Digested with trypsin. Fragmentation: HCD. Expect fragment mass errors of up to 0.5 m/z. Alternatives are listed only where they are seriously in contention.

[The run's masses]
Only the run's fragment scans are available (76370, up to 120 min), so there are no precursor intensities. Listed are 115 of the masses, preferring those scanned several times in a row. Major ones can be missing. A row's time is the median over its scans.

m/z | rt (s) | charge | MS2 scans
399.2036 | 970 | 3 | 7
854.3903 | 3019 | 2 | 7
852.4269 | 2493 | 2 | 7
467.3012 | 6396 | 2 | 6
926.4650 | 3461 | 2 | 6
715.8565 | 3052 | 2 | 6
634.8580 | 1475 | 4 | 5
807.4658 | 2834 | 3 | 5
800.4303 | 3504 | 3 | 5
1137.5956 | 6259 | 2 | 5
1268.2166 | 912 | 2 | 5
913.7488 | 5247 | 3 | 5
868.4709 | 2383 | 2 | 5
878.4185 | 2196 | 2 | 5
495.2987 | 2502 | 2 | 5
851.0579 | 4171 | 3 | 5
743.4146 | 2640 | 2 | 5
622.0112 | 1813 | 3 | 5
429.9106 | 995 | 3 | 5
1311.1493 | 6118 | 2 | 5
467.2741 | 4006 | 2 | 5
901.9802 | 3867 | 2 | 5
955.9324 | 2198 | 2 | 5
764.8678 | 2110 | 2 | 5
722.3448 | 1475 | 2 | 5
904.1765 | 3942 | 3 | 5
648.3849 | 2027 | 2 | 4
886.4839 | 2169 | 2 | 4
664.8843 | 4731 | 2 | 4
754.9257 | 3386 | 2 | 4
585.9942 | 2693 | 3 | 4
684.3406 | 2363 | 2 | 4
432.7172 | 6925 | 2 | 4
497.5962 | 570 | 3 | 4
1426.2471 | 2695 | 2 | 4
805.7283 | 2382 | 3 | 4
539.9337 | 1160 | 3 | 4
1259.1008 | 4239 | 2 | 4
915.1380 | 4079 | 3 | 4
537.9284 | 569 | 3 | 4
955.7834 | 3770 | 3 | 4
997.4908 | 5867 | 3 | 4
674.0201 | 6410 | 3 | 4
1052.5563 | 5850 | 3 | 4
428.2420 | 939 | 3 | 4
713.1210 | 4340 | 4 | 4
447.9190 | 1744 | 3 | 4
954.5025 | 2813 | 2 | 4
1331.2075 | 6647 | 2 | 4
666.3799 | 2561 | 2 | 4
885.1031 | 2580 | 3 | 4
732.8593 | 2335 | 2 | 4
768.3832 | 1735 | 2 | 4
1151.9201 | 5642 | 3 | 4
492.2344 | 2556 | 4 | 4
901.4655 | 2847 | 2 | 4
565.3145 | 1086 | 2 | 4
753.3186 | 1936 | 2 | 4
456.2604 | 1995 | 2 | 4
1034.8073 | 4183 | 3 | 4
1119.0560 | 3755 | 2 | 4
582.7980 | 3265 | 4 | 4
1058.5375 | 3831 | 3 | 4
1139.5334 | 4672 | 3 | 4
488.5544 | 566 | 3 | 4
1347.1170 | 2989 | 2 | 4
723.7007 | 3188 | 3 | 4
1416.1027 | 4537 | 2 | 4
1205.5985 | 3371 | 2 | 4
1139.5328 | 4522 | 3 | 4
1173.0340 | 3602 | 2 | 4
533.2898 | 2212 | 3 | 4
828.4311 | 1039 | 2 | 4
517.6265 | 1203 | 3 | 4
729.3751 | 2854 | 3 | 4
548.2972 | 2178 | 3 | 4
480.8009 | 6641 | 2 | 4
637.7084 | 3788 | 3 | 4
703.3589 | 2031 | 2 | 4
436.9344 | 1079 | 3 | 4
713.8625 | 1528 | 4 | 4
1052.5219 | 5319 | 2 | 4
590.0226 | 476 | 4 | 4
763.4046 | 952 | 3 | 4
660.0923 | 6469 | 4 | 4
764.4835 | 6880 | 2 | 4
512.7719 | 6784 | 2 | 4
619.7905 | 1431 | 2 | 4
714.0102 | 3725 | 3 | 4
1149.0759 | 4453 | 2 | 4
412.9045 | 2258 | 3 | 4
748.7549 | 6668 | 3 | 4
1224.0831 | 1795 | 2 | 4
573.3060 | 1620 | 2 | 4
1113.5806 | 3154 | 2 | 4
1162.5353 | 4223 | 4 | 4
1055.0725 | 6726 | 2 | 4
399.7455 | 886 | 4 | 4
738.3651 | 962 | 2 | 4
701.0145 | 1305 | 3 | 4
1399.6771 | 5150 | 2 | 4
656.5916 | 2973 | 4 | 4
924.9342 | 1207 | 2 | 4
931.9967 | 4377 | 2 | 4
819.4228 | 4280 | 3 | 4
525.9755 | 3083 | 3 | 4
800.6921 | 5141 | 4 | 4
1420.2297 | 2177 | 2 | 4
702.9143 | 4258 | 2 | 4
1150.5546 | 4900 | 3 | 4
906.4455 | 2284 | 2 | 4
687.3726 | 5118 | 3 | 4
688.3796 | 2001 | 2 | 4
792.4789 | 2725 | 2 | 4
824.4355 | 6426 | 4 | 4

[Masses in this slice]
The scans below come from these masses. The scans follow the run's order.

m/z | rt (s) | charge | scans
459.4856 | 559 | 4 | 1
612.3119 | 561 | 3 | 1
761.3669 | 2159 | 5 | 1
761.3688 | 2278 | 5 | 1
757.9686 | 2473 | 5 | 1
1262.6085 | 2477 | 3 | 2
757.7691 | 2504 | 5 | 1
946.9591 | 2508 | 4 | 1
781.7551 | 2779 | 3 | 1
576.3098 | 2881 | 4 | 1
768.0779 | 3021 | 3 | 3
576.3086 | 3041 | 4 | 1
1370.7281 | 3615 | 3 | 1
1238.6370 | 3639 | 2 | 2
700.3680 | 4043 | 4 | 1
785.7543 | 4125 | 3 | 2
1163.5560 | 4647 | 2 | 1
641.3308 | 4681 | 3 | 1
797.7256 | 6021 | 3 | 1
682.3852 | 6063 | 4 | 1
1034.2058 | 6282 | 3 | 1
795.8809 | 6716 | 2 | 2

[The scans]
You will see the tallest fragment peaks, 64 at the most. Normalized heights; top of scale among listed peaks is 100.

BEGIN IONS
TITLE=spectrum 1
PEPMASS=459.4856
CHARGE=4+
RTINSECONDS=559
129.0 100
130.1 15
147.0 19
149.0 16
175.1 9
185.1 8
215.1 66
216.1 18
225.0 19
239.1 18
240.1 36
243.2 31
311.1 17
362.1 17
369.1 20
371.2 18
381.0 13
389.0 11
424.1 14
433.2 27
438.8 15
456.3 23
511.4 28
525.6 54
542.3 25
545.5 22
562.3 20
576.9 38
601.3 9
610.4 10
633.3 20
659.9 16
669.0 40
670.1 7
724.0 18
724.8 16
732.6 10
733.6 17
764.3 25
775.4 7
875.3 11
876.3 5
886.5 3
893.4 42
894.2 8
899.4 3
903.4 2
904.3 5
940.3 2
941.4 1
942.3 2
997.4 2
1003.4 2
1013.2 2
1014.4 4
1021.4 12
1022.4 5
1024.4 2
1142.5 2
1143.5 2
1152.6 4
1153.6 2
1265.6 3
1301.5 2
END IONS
Hits:
* LEQQALMKESDEASKK - 0.99
What each peak is:
  147.0 y1+
  362.1 y3+
  433.2 y4+
  562.3 y5+
  764.3 y7+
  893.4 y8+
  1021.4 y9+
  511.4 y9++
  1152.6 y10+
  576.9 y10++
  1265.6 y11+
  633.3 y11++
  669.0 y12++
  732.6 y13++
  243.2 b2+
  371.2 b3+
  129.0 y1-H2O+
  875.3 y8-H2O+
  1003.4 y9-H2O+
  659.9 y12-H2O++
  724.0 y13-H2O++
  225.0 b2-H2O+
  215.1 a2+
  894.2 y8+ M+1
  1022.4 y9+ M+1
  1153.6 y10+ M+1

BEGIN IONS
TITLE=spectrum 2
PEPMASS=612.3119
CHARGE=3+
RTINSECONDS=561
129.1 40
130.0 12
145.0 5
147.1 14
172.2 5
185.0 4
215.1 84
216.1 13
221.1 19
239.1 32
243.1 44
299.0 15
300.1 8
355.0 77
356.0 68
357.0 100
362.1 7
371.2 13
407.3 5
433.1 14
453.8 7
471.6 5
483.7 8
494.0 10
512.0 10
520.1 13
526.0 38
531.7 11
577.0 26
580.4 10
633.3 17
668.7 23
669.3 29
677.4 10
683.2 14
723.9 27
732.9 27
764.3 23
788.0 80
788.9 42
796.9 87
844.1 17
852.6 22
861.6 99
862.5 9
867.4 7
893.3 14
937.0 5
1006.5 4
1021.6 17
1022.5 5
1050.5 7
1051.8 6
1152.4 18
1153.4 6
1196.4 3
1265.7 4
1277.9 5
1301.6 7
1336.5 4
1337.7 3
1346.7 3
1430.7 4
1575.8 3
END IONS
Same neutral mass as scan 1, in a different charge state and at about the same time. Shared peaks include scan 1's y8+, y9+, y10+, y10++, y11+, y11++, y12++ and y13++.
Hits:
* LEQQALMKESDEASKK - 0.99
What each peak is:
  147.1 y1+
  362.1 y3+
  433.1 y4+
  677.4 y6+
  764.3 y7+
  893.3 y8+
  1021.6 y9+
  1152.4 y10+
  577.0 y10++
  1265.7 y11+
  633.3 y11++
  1336.5 y12+
  669.3 y12++
  732.9 y13++
  796.9 y14++
  531.7 y14+++
  861.6 y15++
  243.1 b2+
  371.2 b3+
  683.2 b6+
  471.6 b8++
  129.1 y1-H2O+
  723.9 y13-H2O++
  1575.8 y14-NH3+
  788.0 y14-H2O++
  852.6 y15-H2O++
  215.1 a2+
  1022.5 y9+ M+1
  1153.4 y10+ M+1
  1337.7 y12+ M+1

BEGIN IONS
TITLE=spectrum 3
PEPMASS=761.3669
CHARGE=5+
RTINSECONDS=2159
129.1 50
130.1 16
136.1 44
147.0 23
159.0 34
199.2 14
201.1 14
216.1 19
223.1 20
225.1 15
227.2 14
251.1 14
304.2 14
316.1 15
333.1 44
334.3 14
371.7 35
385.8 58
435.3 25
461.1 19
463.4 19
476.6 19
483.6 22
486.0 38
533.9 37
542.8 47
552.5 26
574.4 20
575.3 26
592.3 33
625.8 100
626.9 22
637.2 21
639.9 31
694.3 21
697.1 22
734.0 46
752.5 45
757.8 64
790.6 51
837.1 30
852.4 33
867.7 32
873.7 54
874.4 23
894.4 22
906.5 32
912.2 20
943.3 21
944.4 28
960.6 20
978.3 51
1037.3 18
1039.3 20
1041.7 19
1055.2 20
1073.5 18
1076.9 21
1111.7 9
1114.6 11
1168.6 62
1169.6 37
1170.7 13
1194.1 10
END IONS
Hits:
* YSAHSSHVTNVSFTHNDSHLISTGGKDM[Oxidation]SIIQWK via the M+2 peak - 0.45
* YSAHSSHVTNVSFTHN[Deamidated]DSHLISTGGKDM[Oxidation]SIIQWK via the M+1 peak - 0.40
* YSAHSSHVTN[Deamidated]VSFTHNDSHLISTGGKDM[Oxidation]SIIQWK via the M+1 peak - 0.15
Deamidation and a 13C precursor both add about 1 Da.
What each peak is for the leading candidate:
  147.0 y1+
  333.1 y2+
  461.1 y3+
  574.4 y4+
  734.0 y13++
  790.6 y14++
  1073.5 y19++
  873.7 y23+++
  906.5 y24+++
  978.3 y26+++
  251.1 b2+
  385.8 b7++
  435.3 b8++
  486.0 b9++
  542.8 b10++
  592.3 b11++
  943.3 b17++
  1055.2 b19++
  1111.7 b20++
  129.1 y1-H2O+
  316.1 y2-NH3+
  304.2 b3-H2O+
  223.1 a2+
  639.9 y17+++ or y11++
  136.1 immonium Y
  159.0 immonium W

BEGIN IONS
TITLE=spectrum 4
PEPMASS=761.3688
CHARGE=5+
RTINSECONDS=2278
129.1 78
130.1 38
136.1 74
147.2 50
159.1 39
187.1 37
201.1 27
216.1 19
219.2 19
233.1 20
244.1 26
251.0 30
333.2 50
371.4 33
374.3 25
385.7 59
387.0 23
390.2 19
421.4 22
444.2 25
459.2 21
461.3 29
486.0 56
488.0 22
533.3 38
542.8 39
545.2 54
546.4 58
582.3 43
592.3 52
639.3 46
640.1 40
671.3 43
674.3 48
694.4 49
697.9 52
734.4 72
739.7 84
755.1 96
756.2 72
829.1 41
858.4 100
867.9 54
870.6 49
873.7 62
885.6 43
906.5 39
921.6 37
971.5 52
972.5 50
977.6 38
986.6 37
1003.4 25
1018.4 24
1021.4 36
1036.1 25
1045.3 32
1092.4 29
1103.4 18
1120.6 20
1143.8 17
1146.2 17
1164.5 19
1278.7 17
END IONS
Hits:
* YSAHSSHVTNVSFTHNDSHLISTGGKDM[Oxidation]SIIQWK via the M+2 peak - 0.95
What each peak is:
  147.2 y1+
  333.2 y2+
  461.3 y3+
  921.6 y7+
  1164.5 y9+
  1278.7 y11+
  873.7 y23+++
  251.0 b2+
  459.2 b4+
  546.4 b5+
  385.7 b7++
  486.0 b9++
  542.8 b10++
  592.3 b11++
  885.6 b16++
  986.6 b18++
  129.1 y1-H2O+
  444.2 y3-NH3+
  1018.4 y8-H2O+
  233.1 b2-H2O+
  136.1 immonium Y
  159.1 immonium W

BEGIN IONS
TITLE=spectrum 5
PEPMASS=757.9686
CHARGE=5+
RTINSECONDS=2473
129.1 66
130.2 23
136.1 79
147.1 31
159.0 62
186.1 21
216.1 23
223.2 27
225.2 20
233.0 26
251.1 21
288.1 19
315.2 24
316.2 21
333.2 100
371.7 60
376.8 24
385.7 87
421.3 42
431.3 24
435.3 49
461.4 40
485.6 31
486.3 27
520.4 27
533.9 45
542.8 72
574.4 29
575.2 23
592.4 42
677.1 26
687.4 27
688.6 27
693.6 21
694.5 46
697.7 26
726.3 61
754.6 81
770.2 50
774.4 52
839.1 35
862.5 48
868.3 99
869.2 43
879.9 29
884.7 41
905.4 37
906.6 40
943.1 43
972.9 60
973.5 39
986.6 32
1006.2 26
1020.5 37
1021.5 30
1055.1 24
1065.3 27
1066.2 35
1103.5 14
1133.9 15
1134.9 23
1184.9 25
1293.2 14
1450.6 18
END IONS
Hits:
* YSAHSSHVTNVSFTHNDSHLISTGGKDMSIIQWK via the M+1 peak - 0.85
What each peak is:
  147.1 y1+
  333.2 y2+
  461.4 y3+
  574.4 y4+
  687.4 y5+
  774.4 y6+
  905.4 y7+
  1020.5 y8+
  1450.6 y13+
  1133.9 y20++
  1184.9 y21++
  868.3 y23+++
  972.9 y26+++
  1006.2 y27+++
  251.1 b2+
  770.2 b7+
  385.7 b7++
  435.3 b8++
  485.6 b9++
  542.8 b10++
  592.4 b11++
  943.1 b17++
  986.6 b18++
  1055.1 b19++
  879.9 b25+++
  129.1 y1-H2O+
  315.2 y2-H2O+
  233.0 b2-H2O+
  223.2 a2+
  839.1 y15++ or y22+++
  1065.3 y19++ or b30-H2O+++
  136.1 immonium Y
  159.0 immonium W
  1021.5 y8+ M+1

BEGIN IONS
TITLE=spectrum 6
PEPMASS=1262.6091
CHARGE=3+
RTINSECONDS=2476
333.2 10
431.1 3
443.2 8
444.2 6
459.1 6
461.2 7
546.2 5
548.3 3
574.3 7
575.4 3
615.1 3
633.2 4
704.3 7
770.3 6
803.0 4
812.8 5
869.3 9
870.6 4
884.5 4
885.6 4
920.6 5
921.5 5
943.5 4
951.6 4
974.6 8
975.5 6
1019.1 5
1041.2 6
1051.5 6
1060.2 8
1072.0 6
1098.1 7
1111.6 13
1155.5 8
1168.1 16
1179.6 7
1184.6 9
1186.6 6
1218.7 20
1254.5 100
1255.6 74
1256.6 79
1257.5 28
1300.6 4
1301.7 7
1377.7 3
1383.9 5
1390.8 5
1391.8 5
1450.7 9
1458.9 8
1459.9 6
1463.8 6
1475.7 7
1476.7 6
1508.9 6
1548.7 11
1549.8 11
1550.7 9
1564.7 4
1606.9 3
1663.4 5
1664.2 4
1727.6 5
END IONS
Hits:
* YSAHSSHVTNVSFTHNDSHLISTGGKDMSIIQWK via the M+1 peak - 0.70
* YSAHSSHVTN[Deamidated]VSFTHNDSHLISTGGKDMSIIQWK - 0.15
Deamidation and a 13C precursor both add about 1 Da.
What each peak is for the leading candidate:
  333.2 y2+
  461.2 y3+
  574.3 y4+
  1450.7 y13+
  1184.6 y21++
  1301.7 y23++
  1458.9 y26++
  459.1 b4+
  546.2 b5+
  633.2 b6+
  770.3 b7+
  869.3 b8+
  1111.6 b20++
  1168.1 b21++
  443.2 y3-H2O+
  615.1 b6-H2O+
  431.1 a4+
  1155.5 a11+ or y31+++
  1256.6 parent-H2O+++
  575.4 y4+ M+1

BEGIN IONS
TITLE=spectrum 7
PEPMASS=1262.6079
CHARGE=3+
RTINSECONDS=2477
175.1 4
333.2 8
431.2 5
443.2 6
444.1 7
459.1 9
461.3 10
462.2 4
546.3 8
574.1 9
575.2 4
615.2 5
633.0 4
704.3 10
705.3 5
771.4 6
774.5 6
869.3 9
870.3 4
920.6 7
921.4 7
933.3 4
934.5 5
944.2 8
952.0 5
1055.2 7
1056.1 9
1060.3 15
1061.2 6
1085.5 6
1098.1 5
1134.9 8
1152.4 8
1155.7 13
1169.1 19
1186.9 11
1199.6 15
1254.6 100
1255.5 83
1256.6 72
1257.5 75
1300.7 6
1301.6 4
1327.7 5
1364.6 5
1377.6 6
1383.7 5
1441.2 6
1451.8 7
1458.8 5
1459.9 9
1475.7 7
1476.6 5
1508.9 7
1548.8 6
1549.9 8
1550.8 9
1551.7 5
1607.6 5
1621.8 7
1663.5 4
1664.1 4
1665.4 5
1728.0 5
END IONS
Hits:
* YSAHSSHVTN[Deamidated]VSFTHNDSHLISTGGKDMSIIQWK - 0.45
* YSAHSSHVTNVSFTHNDSHLISTGGKDMSIIQWK via the M+1 peak - 0.10
* YSAHSSHVTNVSFTHN[Deamidated]DSHLISTGGKDMSIIQWK - 0.05
What each peak is for the leading candidate:
  333.2 y2+
  461.3 y3+
  574.1 y4+
  774.5 y6+
  1508.9 y27++
  1664.1 y30++
  1155.7 y31+++
  459.1 b4+
  546.3 b5+
  869.3 b8+
  1085.5 b10+
  704.3 b19+++
  1383.7 b26++
  1441.2 b27++
  1663.5 b31++
  443.2 y3-H2O+
  615.2 b6-H2O+
  934.5 b17-H2O++
  431.2 a4+
  1254.6 b12-NH3+ or b23-NH3++
  462.2 y3+ M+1
  575.2 y4+ M+1
  870.3 b8+ M+1

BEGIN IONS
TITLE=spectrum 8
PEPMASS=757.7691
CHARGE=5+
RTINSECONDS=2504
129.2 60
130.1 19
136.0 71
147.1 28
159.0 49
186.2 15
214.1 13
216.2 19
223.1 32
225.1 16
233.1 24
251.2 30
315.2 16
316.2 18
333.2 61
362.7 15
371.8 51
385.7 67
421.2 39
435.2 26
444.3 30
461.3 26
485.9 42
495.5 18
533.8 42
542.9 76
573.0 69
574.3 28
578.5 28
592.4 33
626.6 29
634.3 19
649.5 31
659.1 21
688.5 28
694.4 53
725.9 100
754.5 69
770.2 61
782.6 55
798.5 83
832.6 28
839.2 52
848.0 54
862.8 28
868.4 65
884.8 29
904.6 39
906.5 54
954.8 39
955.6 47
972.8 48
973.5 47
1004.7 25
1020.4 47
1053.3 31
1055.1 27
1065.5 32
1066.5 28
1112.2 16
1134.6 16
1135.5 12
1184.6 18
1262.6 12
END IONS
Hits:
* YSAHSSHVTNVSFTHNDSHLISTGGKDMSIIQWK - 0.99
What each peak is:
  147.1 y1+
  333.2 y2+
  461.3 y3+
  574.3 y4+
  1020.4 y8+
  1262.6 y11+
  725.9 y13++
  782.6 y14++
  634.3 y17+++
  1065.5 y19++
  1184.6 y21++
  868.4 y23+++
  972.8 y26+++
  251.2 b2+
  770.2 b7+
  385.7 b7++
  435.2 b8++
  485.9 b9++
  542.9 b10++
  592.4 b11++
  1055.1 b19++
  1004.7 b28+++
  315.2 y2-H2O+
  316.2 y2-NH3+
  233.1 b2-H2O+
  223.1 a2+
  839.2 y22+++ or y15++
  136.0 immonium Y
  159.0 immonium W

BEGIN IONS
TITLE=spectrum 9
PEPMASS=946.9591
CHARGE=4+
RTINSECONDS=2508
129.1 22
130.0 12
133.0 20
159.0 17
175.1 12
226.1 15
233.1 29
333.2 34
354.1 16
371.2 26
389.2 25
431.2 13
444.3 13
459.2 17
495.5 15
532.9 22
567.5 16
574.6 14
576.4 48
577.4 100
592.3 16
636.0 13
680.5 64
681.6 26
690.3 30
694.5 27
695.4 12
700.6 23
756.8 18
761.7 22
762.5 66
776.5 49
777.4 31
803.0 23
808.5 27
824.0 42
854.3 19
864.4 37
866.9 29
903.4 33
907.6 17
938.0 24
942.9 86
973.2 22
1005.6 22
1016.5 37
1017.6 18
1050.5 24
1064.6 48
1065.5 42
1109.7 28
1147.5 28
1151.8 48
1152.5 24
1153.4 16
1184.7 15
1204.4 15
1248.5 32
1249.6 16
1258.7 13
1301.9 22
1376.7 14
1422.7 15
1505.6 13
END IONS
Same neutral mass as scan 8, at another charge and at about the same time. Recurring here: that scan's b11++, y2+, y21++ and y26+++.
Hits:
* YSAHSSHVTNVSFTHNDSHLISTGGKDMSIIQWK - 0.90
What each peak is:
  333.2 y2+
  907.6 y16++
  1184.7 y21++
  1301.9 y23++
  973.2 y26+++
  1109.7 y30+++
  459.2 b4+
  592.3 b11++
  636.0 b12++
  1151.8 b32+++
  129.1 y1-H2O+
  444.3 y3-NH3+
  233.1 b2-H2O+
  431.2 a4+
  159.0 immonium W

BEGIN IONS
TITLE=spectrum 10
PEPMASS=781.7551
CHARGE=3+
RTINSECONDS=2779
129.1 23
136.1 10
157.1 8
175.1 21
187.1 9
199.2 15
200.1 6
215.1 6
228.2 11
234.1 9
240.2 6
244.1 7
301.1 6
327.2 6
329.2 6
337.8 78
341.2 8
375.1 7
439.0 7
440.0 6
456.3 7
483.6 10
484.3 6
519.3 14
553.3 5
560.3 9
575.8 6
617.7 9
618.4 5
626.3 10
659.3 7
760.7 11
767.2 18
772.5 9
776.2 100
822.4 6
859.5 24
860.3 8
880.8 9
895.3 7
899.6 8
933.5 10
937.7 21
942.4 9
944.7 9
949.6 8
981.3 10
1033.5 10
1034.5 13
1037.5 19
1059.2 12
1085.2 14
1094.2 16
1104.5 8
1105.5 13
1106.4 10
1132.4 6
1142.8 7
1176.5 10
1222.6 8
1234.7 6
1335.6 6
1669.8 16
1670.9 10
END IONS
Hits:
* RIINEPTAAALAYGLDK[Acetyl]GTGNR - 0.40
What each peak is:
  175.1 y1+
  337.8 y6++
  760.7 y15++
  859.5 y17++
  981.3 y19++
  1094.2 y21++
  626.3 b5+
  895.3 b8+
  519.3 b10++
  575.8 b11++
  1669.8 b16+
  157.1 y1-H2O+
  772.5 y7-NH3+
  942.4 y9-NH3+
  1104.5 y10-H2O+
  1105.5 y10-NH3+
  1176.5 y11-NH3+
  129.1 a1+
  483.6 y14+++ or b9++
  1037.5 b10+ or y20++
  1085.2 b21++ or y21-H2O++
  136.1 immonium Y
  1106.4 y10-NH3+ M+1
  1670.9 b16+ M+1

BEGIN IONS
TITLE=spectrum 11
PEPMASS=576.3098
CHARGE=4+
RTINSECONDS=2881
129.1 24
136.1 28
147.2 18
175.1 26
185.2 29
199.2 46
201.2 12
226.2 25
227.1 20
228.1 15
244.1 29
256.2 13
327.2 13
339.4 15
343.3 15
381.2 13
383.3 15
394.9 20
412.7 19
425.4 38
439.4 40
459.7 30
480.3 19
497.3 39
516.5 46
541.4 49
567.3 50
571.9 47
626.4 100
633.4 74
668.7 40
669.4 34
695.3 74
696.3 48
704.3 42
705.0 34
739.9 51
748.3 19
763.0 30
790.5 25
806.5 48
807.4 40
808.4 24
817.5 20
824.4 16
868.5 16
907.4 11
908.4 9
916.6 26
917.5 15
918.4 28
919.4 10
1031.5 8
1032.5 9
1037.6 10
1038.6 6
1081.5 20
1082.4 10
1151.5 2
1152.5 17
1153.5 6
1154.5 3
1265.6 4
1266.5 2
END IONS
Hits:
* RIINEPTAAALAYGLDKGTGN[Deamidated]R - 0.90
What each peak is:
  175.1 y1+
  633.4 y6+
  748.3 y7+
  918.4 y9+
  459.7 y9++
  1081.5 y10+
  541.4 y10++
  1152.5 y11+
  1265.6 y12+
  668.7 y13++
  704.3 y14++
  739.9 y15++
  790.5 y16++
  383.3 b3+
  497.3 b4+
  626.4 b5+
  824.4 b7+
  412.7 b7++
  1037.6 b10+
  480.3 b4-NH3+
  806.5 b7-H2O+
  129.1 a1+
  571.9 parent-H2O++++
  136.1 immonium Y
  919.4 y9+ M+1
  1038.6 b10+ M+1
  1082.4 y10+ M+1
  1153.5 y11+ M+1
  1266.5 y12+ M+1

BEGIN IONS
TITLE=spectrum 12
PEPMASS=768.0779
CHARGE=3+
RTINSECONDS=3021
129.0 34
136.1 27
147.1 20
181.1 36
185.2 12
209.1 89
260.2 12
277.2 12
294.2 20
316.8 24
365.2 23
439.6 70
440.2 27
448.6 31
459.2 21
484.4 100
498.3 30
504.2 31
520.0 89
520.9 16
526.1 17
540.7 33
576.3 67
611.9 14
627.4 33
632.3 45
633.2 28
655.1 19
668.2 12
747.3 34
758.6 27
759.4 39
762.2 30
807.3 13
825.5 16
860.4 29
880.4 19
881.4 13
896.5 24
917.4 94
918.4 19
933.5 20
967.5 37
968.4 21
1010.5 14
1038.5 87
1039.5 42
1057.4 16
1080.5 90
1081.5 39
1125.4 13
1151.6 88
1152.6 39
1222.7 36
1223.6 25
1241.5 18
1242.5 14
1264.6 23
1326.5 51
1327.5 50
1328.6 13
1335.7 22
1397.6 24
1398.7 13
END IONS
Hits:
* RIIN[Deamidated]EPTAAALAYGLDKGTGNR - 0.90
What each peak is:
  504.2 y5+
  632.3 y6+
  316.8 y6++
  747.3 y7+
  860.4 y8+
  917.4 y9+
  459.2 y9++
  1080.5 y10+
  540.7 y10++
  1264.6 y12+
  1335.7 y13+
  668.2 y13++
  498.3 b4+
  627.4 b5+
  825.5 b7+
  896.5 b8+
  448.6 b8++
  967.5 b9+
  484.4 b9++
  1038.5 b10+
  520.0 b10++
  1222.7 b12+
  611.9 b12++
  365.2 b3-H2O+
  807.3 b7-H2O+
  129.0 a1+
  1010.5 a10+
  576.3 y11++ or b11++
  1151.6 y11+ or b11+
  762.2 parent-H2O+++
  136.1 immonium Y
  918.4 y9+ M+1
  968.4 b9+ M+1
  1039.5 b10+ M+1
  1081.5 y10+ M+1
  1223.6 b12+ M+1

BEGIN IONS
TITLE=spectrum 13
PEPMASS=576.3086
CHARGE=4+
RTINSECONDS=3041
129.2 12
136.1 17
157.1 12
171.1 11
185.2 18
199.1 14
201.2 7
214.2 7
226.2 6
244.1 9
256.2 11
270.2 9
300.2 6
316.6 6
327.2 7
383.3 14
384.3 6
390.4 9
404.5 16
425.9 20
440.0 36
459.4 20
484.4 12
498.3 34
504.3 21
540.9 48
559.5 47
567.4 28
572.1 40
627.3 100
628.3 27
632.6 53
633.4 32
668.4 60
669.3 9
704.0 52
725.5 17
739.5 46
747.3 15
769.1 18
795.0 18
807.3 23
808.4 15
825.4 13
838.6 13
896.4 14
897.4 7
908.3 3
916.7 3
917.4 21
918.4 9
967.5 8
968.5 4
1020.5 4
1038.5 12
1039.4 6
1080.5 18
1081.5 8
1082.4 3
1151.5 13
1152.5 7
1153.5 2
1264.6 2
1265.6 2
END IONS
Same precursor as scan 11, but 3 min later. A modification may sit on another residue here, which would move the fragments between the two sites. Shared peaks include that scan's b3+, y9++, y10++, y13++, y14++ and y15++.
Hits:
* RIIN[Deamidated]EPTAAALAYGLDKGTGNR - 0.95
What each peak is:
  504.3 y5+
  316.6 y6++
  747.3 y7+
  917.4 y9+
  459.4 y9++
  1080.5 y10+
  540.9 y10++
  1151.5 y11+
  1264.6 y12+
  632.6 y12++
  668.4 y13++
  704.0 y14++
  739.5 y15++
  838.6 y17++
  559.5 y17+++
  270.2 b2+
  383.3 b3+
  498.3 b4+
  627.3 b5+
  825.4 b7+
  896.4 b8+
  967.5 b9+
  484.4 b9++
  1038.5 b10+
  157.1 y1-H2O+
  807.3 b7-H2O+
  1020.5 b10-H2O+
  129.2 a1+
  567.4 b11-H2O++ or y11-H2O++
  572.1 parent-H2O++++
  136.1 immonium Y
  628.3 b5+ M+1
  897.4 b8+ M+1
  918.4 y9+ M+1
  968.5 b9+ M+1
  1039.4 b10+ M+1
  1081.5 y10+ M+1
  1152.5 y11+ M+1
  1265.6 y12+ M+1

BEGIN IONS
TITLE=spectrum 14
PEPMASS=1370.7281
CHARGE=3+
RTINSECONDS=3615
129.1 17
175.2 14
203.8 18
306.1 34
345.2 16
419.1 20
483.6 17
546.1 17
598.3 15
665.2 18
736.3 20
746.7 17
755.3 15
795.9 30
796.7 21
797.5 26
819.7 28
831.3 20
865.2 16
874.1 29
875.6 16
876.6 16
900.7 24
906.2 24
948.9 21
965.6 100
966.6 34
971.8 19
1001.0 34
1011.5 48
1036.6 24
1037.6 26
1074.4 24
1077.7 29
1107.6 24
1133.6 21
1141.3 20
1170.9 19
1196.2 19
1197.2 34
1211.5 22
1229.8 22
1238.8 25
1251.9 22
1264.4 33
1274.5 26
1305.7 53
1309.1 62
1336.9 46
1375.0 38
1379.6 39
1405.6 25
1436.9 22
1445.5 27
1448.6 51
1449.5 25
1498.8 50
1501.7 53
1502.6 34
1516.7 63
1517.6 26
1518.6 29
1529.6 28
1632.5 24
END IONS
Hits: unassigned

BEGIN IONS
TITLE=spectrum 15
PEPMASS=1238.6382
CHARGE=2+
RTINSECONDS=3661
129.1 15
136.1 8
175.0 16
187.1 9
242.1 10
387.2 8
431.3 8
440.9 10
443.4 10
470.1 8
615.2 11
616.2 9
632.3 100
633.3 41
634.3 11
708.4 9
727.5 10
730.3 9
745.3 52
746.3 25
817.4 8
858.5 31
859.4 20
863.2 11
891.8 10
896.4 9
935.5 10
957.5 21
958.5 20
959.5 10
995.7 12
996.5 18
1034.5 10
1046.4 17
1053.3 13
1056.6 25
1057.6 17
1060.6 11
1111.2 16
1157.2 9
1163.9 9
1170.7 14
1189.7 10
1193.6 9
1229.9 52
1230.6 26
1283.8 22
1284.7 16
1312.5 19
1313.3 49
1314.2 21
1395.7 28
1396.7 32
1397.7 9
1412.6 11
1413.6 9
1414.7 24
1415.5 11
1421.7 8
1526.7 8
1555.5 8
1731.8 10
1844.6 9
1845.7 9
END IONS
Hits: no confident match

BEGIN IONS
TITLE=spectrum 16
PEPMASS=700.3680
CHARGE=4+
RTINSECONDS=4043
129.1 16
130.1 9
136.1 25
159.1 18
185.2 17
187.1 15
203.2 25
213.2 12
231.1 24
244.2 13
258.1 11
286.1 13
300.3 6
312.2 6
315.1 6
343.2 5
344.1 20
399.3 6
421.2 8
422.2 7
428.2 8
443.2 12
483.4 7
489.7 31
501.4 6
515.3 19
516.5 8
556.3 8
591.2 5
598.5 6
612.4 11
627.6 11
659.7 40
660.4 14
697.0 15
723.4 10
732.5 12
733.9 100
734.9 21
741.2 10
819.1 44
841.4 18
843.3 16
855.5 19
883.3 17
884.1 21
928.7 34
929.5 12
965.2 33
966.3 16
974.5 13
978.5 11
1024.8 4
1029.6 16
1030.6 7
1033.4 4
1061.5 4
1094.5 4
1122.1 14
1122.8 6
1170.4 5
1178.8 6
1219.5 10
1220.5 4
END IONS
Hits:
* MVLVLGQEYEGLPDAARDPNDLRVK - 0.99
What each peak is:
  515.3 y4+
  258.1 y4++
  841.4 y7+
  421.2 y7++
  733.9 y13++
  489.7 y13+++
  819.1 y15++
  883.3 y16++
  965.2 y17++
  1029.6 y18++
  1122.1 y20++
  1178.8 y21++
  231.1 b2+
  344.1 b3+
  443.2 b4+
  556.3 b5+
  1033.4 b9+
  1219.5 b11+
  129.1 y1-H2O+
  612.4 y5-H2O+
  1094.5 y9-H2O+
  213.2 b2-H2O+
  723.4 b7-H2O+
  203.2 a2+
  136.1 immonium Y
  516.5 y4+ M+1
  1220.5 b11+ M+1

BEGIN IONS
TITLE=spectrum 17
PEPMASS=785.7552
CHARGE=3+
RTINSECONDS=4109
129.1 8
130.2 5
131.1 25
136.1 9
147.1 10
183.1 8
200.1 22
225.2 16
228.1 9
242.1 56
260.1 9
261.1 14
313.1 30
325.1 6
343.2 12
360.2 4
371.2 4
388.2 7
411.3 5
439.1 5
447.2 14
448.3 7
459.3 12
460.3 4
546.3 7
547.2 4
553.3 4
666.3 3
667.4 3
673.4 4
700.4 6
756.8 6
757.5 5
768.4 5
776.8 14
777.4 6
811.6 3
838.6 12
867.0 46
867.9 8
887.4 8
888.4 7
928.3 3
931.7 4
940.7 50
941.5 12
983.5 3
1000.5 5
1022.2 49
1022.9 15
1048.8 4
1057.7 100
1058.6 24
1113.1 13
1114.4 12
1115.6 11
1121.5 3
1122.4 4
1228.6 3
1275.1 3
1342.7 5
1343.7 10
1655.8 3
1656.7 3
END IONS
Hits:
* LQAYFGYLNQARQETIAQLK - 0.99
What each peak is:
  147.1 y1+
  260.1 y2+
  388.2 y3+
  459.3 y4+
  673.4 y6+
  700.4 y12++
  756.8 y13++
  838.6 y14++
  867.0 y15++
  940.7 y16++
  1022.2 y17++
  1057.7 y18++
  1121.5 y19++
  242.1 b2+
  313.1 b3+
  777.4 b13++
  129.1 y1-H2O+
  371.2 y3-NH3+
  768.4 b13-H2O++
  136.1 immonium Y
  460.3 y4+ M+1

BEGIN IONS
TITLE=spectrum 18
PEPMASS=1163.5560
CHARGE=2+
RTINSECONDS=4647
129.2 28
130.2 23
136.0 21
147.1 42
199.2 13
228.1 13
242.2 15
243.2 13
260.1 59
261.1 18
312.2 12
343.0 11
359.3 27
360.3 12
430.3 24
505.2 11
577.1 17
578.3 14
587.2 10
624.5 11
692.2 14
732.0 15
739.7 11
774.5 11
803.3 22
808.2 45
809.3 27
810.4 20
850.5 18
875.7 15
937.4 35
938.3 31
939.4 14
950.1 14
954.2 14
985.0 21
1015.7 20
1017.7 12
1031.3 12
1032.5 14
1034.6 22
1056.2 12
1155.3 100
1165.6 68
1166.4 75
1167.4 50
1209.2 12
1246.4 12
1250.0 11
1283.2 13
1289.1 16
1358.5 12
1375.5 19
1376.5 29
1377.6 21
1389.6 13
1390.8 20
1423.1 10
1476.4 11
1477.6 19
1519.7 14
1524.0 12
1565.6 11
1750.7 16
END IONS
Hits:
* EMFREDEPMPLTSGEFAVLK - 0.99
What each peak is:
  147.1 y1+
  260.1 y2+
  359.3 y3+
  430.3 y4+
  577.1 y5+
  850.5 y8+
  1389.6 y13+
  808.2 b6+
  937.4 b7+
  1034.6 b8+
  1165.6 b9+
  1375.5 b11+
  1476.4 b12+
  129.2 y1-H2O+
  242.2 y2-H2O+
  1358.5 b11-NH3+
  809.3 b6+ M+1

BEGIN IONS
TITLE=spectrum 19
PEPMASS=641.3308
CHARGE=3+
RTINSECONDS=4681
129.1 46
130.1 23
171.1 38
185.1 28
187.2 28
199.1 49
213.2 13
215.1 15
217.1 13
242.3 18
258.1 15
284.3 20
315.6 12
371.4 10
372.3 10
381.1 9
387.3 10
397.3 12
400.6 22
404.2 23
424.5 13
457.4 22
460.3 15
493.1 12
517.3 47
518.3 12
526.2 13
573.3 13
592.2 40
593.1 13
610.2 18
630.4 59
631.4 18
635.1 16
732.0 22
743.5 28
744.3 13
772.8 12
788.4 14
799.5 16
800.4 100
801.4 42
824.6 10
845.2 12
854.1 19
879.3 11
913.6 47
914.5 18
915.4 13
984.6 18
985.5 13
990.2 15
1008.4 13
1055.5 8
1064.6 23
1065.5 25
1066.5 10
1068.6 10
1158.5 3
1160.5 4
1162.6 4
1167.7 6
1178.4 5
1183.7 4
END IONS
Hits:
* EKNGSFLHAAESVFKEK via the M+1 peak - 0.50
* EKN[Deamidated]GSFLHAAESVFKEK - 0.45
Deamidation and a 13C precursor both add about 1 Da.
What each peak is for the leading candidate:
  404.2 y3+
  573.3 y10++
  517.3 y14+++
  372.3 b3+
  215.1 b4++
  913.6 b8+
  457.4 b8++
  984.6 b9+
  493.1 b9++
  1055.5 b10+
  129.1 y1-H2O+
  387.3 y3-NH3+
  1167.7 b11-NH3+
  635.1 parent-H2O+++
  914.5 b8+ M+1
  985.5 b9+ M+1

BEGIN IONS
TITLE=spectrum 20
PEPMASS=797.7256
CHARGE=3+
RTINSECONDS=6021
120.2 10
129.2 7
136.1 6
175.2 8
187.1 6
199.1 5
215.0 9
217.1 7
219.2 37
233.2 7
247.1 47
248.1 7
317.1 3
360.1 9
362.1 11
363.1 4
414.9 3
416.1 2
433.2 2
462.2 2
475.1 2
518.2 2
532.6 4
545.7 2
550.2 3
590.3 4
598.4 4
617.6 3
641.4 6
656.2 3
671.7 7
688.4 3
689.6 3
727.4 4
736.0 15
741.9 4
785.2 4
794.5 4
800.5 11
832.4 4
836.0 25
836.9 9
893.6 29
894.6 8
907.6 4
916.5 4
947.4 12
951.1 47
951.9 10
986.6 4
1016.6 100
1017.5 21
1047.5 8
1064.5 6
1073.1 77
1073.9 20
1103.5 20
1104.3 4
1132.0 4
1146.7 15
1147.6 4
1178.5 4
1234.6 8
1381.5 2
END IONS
Hits:
* VFIMDDAEQFMPNYLRFVR - 0.99
What each peak is:
  175.2 y1+
  1064.5 y8+
  598.4 y9++
  736.0 y11++
  800.5 y12++
  836.0 y13++
  893.6 y14++
  951.1 y15++
  1016.6 y16++
  1073.1 y17++
  1146.7 y18++
  247.1 b2+
  360.1 b3+
  1047.5 y8-NH3+
  219.2 a2+
  120.2 immonium F
  136.1 immonium Y

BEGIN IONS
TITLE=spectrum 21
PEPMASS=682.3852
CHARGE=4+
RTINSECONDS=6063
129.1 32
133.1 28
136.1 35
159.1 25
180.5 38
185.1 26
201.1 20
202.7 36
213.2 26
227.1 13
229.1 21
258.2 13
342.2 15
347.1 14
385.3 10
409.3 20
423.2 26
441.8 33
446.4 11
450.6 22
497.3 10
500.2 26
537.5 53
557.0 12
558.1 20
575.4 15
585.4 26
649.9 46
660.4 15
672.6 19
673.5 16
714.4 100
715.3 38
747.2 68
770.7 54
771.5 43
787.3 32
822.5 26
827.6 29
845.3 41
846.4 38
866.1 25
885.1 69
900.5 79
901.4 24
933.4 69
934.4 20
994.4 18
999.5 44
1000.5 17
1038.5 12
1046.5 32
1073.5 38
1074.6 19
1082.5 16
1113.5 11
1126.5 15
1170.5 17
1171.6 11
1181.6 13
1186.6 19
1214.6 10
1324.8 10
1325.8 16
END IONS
Hits:
* YGNRGLALLDLIEEGNLGLIRAVEK - 0.99
What each peak is:
  446.4 y4+
  557.0 y10++
  649.9 y12++
  714.4 y13++
  770.7 y14++
  827.6 y15++
  885.1 y16++
  845.3 b8+
  423.2 b8++
  1073.5 b10+
  537.5 b10++
  1186.6 b11+
  129.1 y1-H2O+
  136.1 immonium Y
  1074.6 b10+ M+1

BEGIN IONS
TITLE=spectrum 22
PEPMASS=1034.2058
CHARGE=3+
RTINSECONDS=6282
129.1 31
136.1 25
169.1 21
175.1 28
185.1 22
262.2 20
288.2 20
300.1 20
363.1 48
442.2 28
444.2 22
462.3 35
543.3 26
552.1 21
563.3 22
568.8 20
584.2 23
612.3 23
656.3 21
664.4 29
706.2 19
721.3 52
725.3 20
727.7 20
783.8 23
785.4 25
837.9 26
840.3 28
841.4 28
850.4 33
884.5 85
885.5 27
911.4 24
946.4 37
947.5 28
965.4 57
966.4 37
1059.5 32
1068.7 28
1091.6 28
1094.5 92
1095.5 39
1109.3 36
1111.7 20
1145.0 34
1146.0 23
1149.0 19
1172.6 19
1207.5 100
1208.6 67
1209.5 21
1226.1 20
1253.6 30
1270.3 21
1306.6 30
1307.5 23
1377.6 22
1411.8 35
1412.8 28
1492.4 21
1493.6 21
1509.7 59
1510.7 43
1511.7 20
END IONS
Hits:
* TDKVVLEVPASADGILDAVLEDEGTTVTSR - 0.99
What each peak is:
  175.1 y1+
  262.2 y2+
  363.1 y3+
  462.3 y4+
  563.3 y5+
  664.4 y6+
  721.3 y7+
  850.4 y8+
  965.4 y9+
  1094.5 y10+
  1207.5 y11+
  1306.6 y12+
  1377.6 y13+
  946.4 y18++
  1109.3 y22++
  444.2 b4+
  543.3 b5+
  656.3 b6+
  785.4 b7+
  884.5 b8+
  1068.7 b21++
  1059.5 b21-H2O++
  885.5 b8+ M+1
  966.4 y9+ M+1
  1095.5 y10+ M+1
  1208.6 y11+ M+1
  1307.5 y12+ M+1

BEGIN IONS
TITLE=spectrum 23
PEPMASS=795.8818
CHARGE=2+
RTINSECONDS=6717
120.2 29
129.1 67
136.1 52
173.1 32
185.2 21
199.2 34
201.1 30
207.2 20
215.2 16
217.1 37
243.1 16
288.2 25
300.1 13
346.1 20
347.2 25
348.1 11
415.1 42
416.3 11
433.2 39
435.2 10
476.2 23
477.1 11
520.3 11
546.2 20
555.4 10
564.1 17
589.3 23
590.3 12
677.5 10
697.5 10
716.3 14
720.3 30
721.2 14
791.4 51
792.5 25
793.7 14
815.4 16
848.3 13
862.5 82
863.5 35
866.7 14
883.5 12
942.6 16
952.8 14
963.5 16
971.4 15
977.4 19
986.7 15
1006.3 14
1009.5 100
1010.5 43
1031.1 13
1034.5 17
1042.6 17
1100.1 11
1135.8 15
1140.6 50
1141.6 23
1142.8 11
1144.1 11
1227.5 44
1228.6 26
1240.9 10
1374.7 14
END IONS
Hits:
* ESFSMFAAMLESLK - 0.99
What each peak is:
  347.2 y3+
  476.2 y4+
  589.3 y5+
  720.3 y6+
  791.4 y7+
  862.5 y8+
  1009.5 y9+
  1140.6 y10+
  1227.5 y11+
  1374.7 y12+
  217.1 b2+
  129.1 y1-H2O+
  243.1 y2-NH3+
  346.1 b3-H2O+
  433.2 b4-H2O+
  564.1 b5-H2O+
  120.2 immonium F
  721.2 y6+ M+1
  792.5 y7+ M+1
  863.5 y8+ M+1
  1010.5 y9+ M+1
  1141.6 y10+ M+1
  1228.6 y11+ M+1

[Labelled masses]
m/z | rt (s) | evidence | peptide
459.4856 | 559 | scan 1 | LEQQALMKESDEASKK
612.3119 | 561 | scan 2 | LEQQALMKESDEASKK
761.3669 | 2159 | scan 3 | YSAHSSHVTNVSFTHNDSHLISTGGKDM[Oxidation]SIIQWK via the M+2 peak (uncertain)
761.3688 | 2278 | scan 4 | YSAHSSHVTNVSFTHNDSHLISTGGKDM[Oxidation]SIIQWK via the M+2 peak
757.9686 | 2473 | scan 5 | YSAHSSHVTNVSFTHNDSHLISTGGKDMSIIQWK via the M+1 peak
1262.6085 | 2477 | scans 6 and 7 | YSAHSSHVTNVSFTHNDSHLISTGGKDMSIIQWK via the M+1 peak (uncertain)
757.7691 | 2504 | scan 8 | YSAHSSHVTNVSFTHNDSHLISTGGKDMSIIQWK
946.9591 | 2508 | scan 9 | YSAHSSHVTNVSFTHNDSHLISTGGKDMSIIQWK
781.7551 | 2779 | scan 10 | RIINEPTAAALAYGLDK[Acetyl]GTGNR (only a guess)
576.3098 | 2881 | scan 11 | RIINEPTAAALAYGLDKGTGN[Deamidated]R
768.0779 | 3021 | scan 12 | RIIN[Deamidated]EPTAAALAYGLDKGTGNR
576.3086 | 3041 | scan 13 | RIIN[Deamidated]EPTAAALAYGLDKGTGNR
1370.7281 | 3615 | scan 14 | unlabelled
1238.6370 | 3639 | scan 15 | unlabelled
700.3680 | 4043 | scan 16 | MVLVLGQEYEGLPDAARDPNDLRVK
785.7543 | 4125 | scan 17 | LQAYFGYLNQARQETIAQLK
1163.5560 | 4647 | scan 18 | EMFREDEPMPLTSGEFAVLK
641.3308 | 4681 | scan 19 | EKNGSFLHAAESVFKEK via the M+1 peak (uncertain)
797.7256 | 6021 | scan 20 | VFIMDDAEQFMPNYLRFVR
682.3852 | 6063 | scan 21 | YGNRGLALLDLIEEGNLGLIRAVEK
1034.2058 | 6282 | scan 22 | TDKVVLEVPASADGILDAVLEDEGTTVTSR
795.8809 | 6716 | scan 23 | ESFSMFAAMLESLK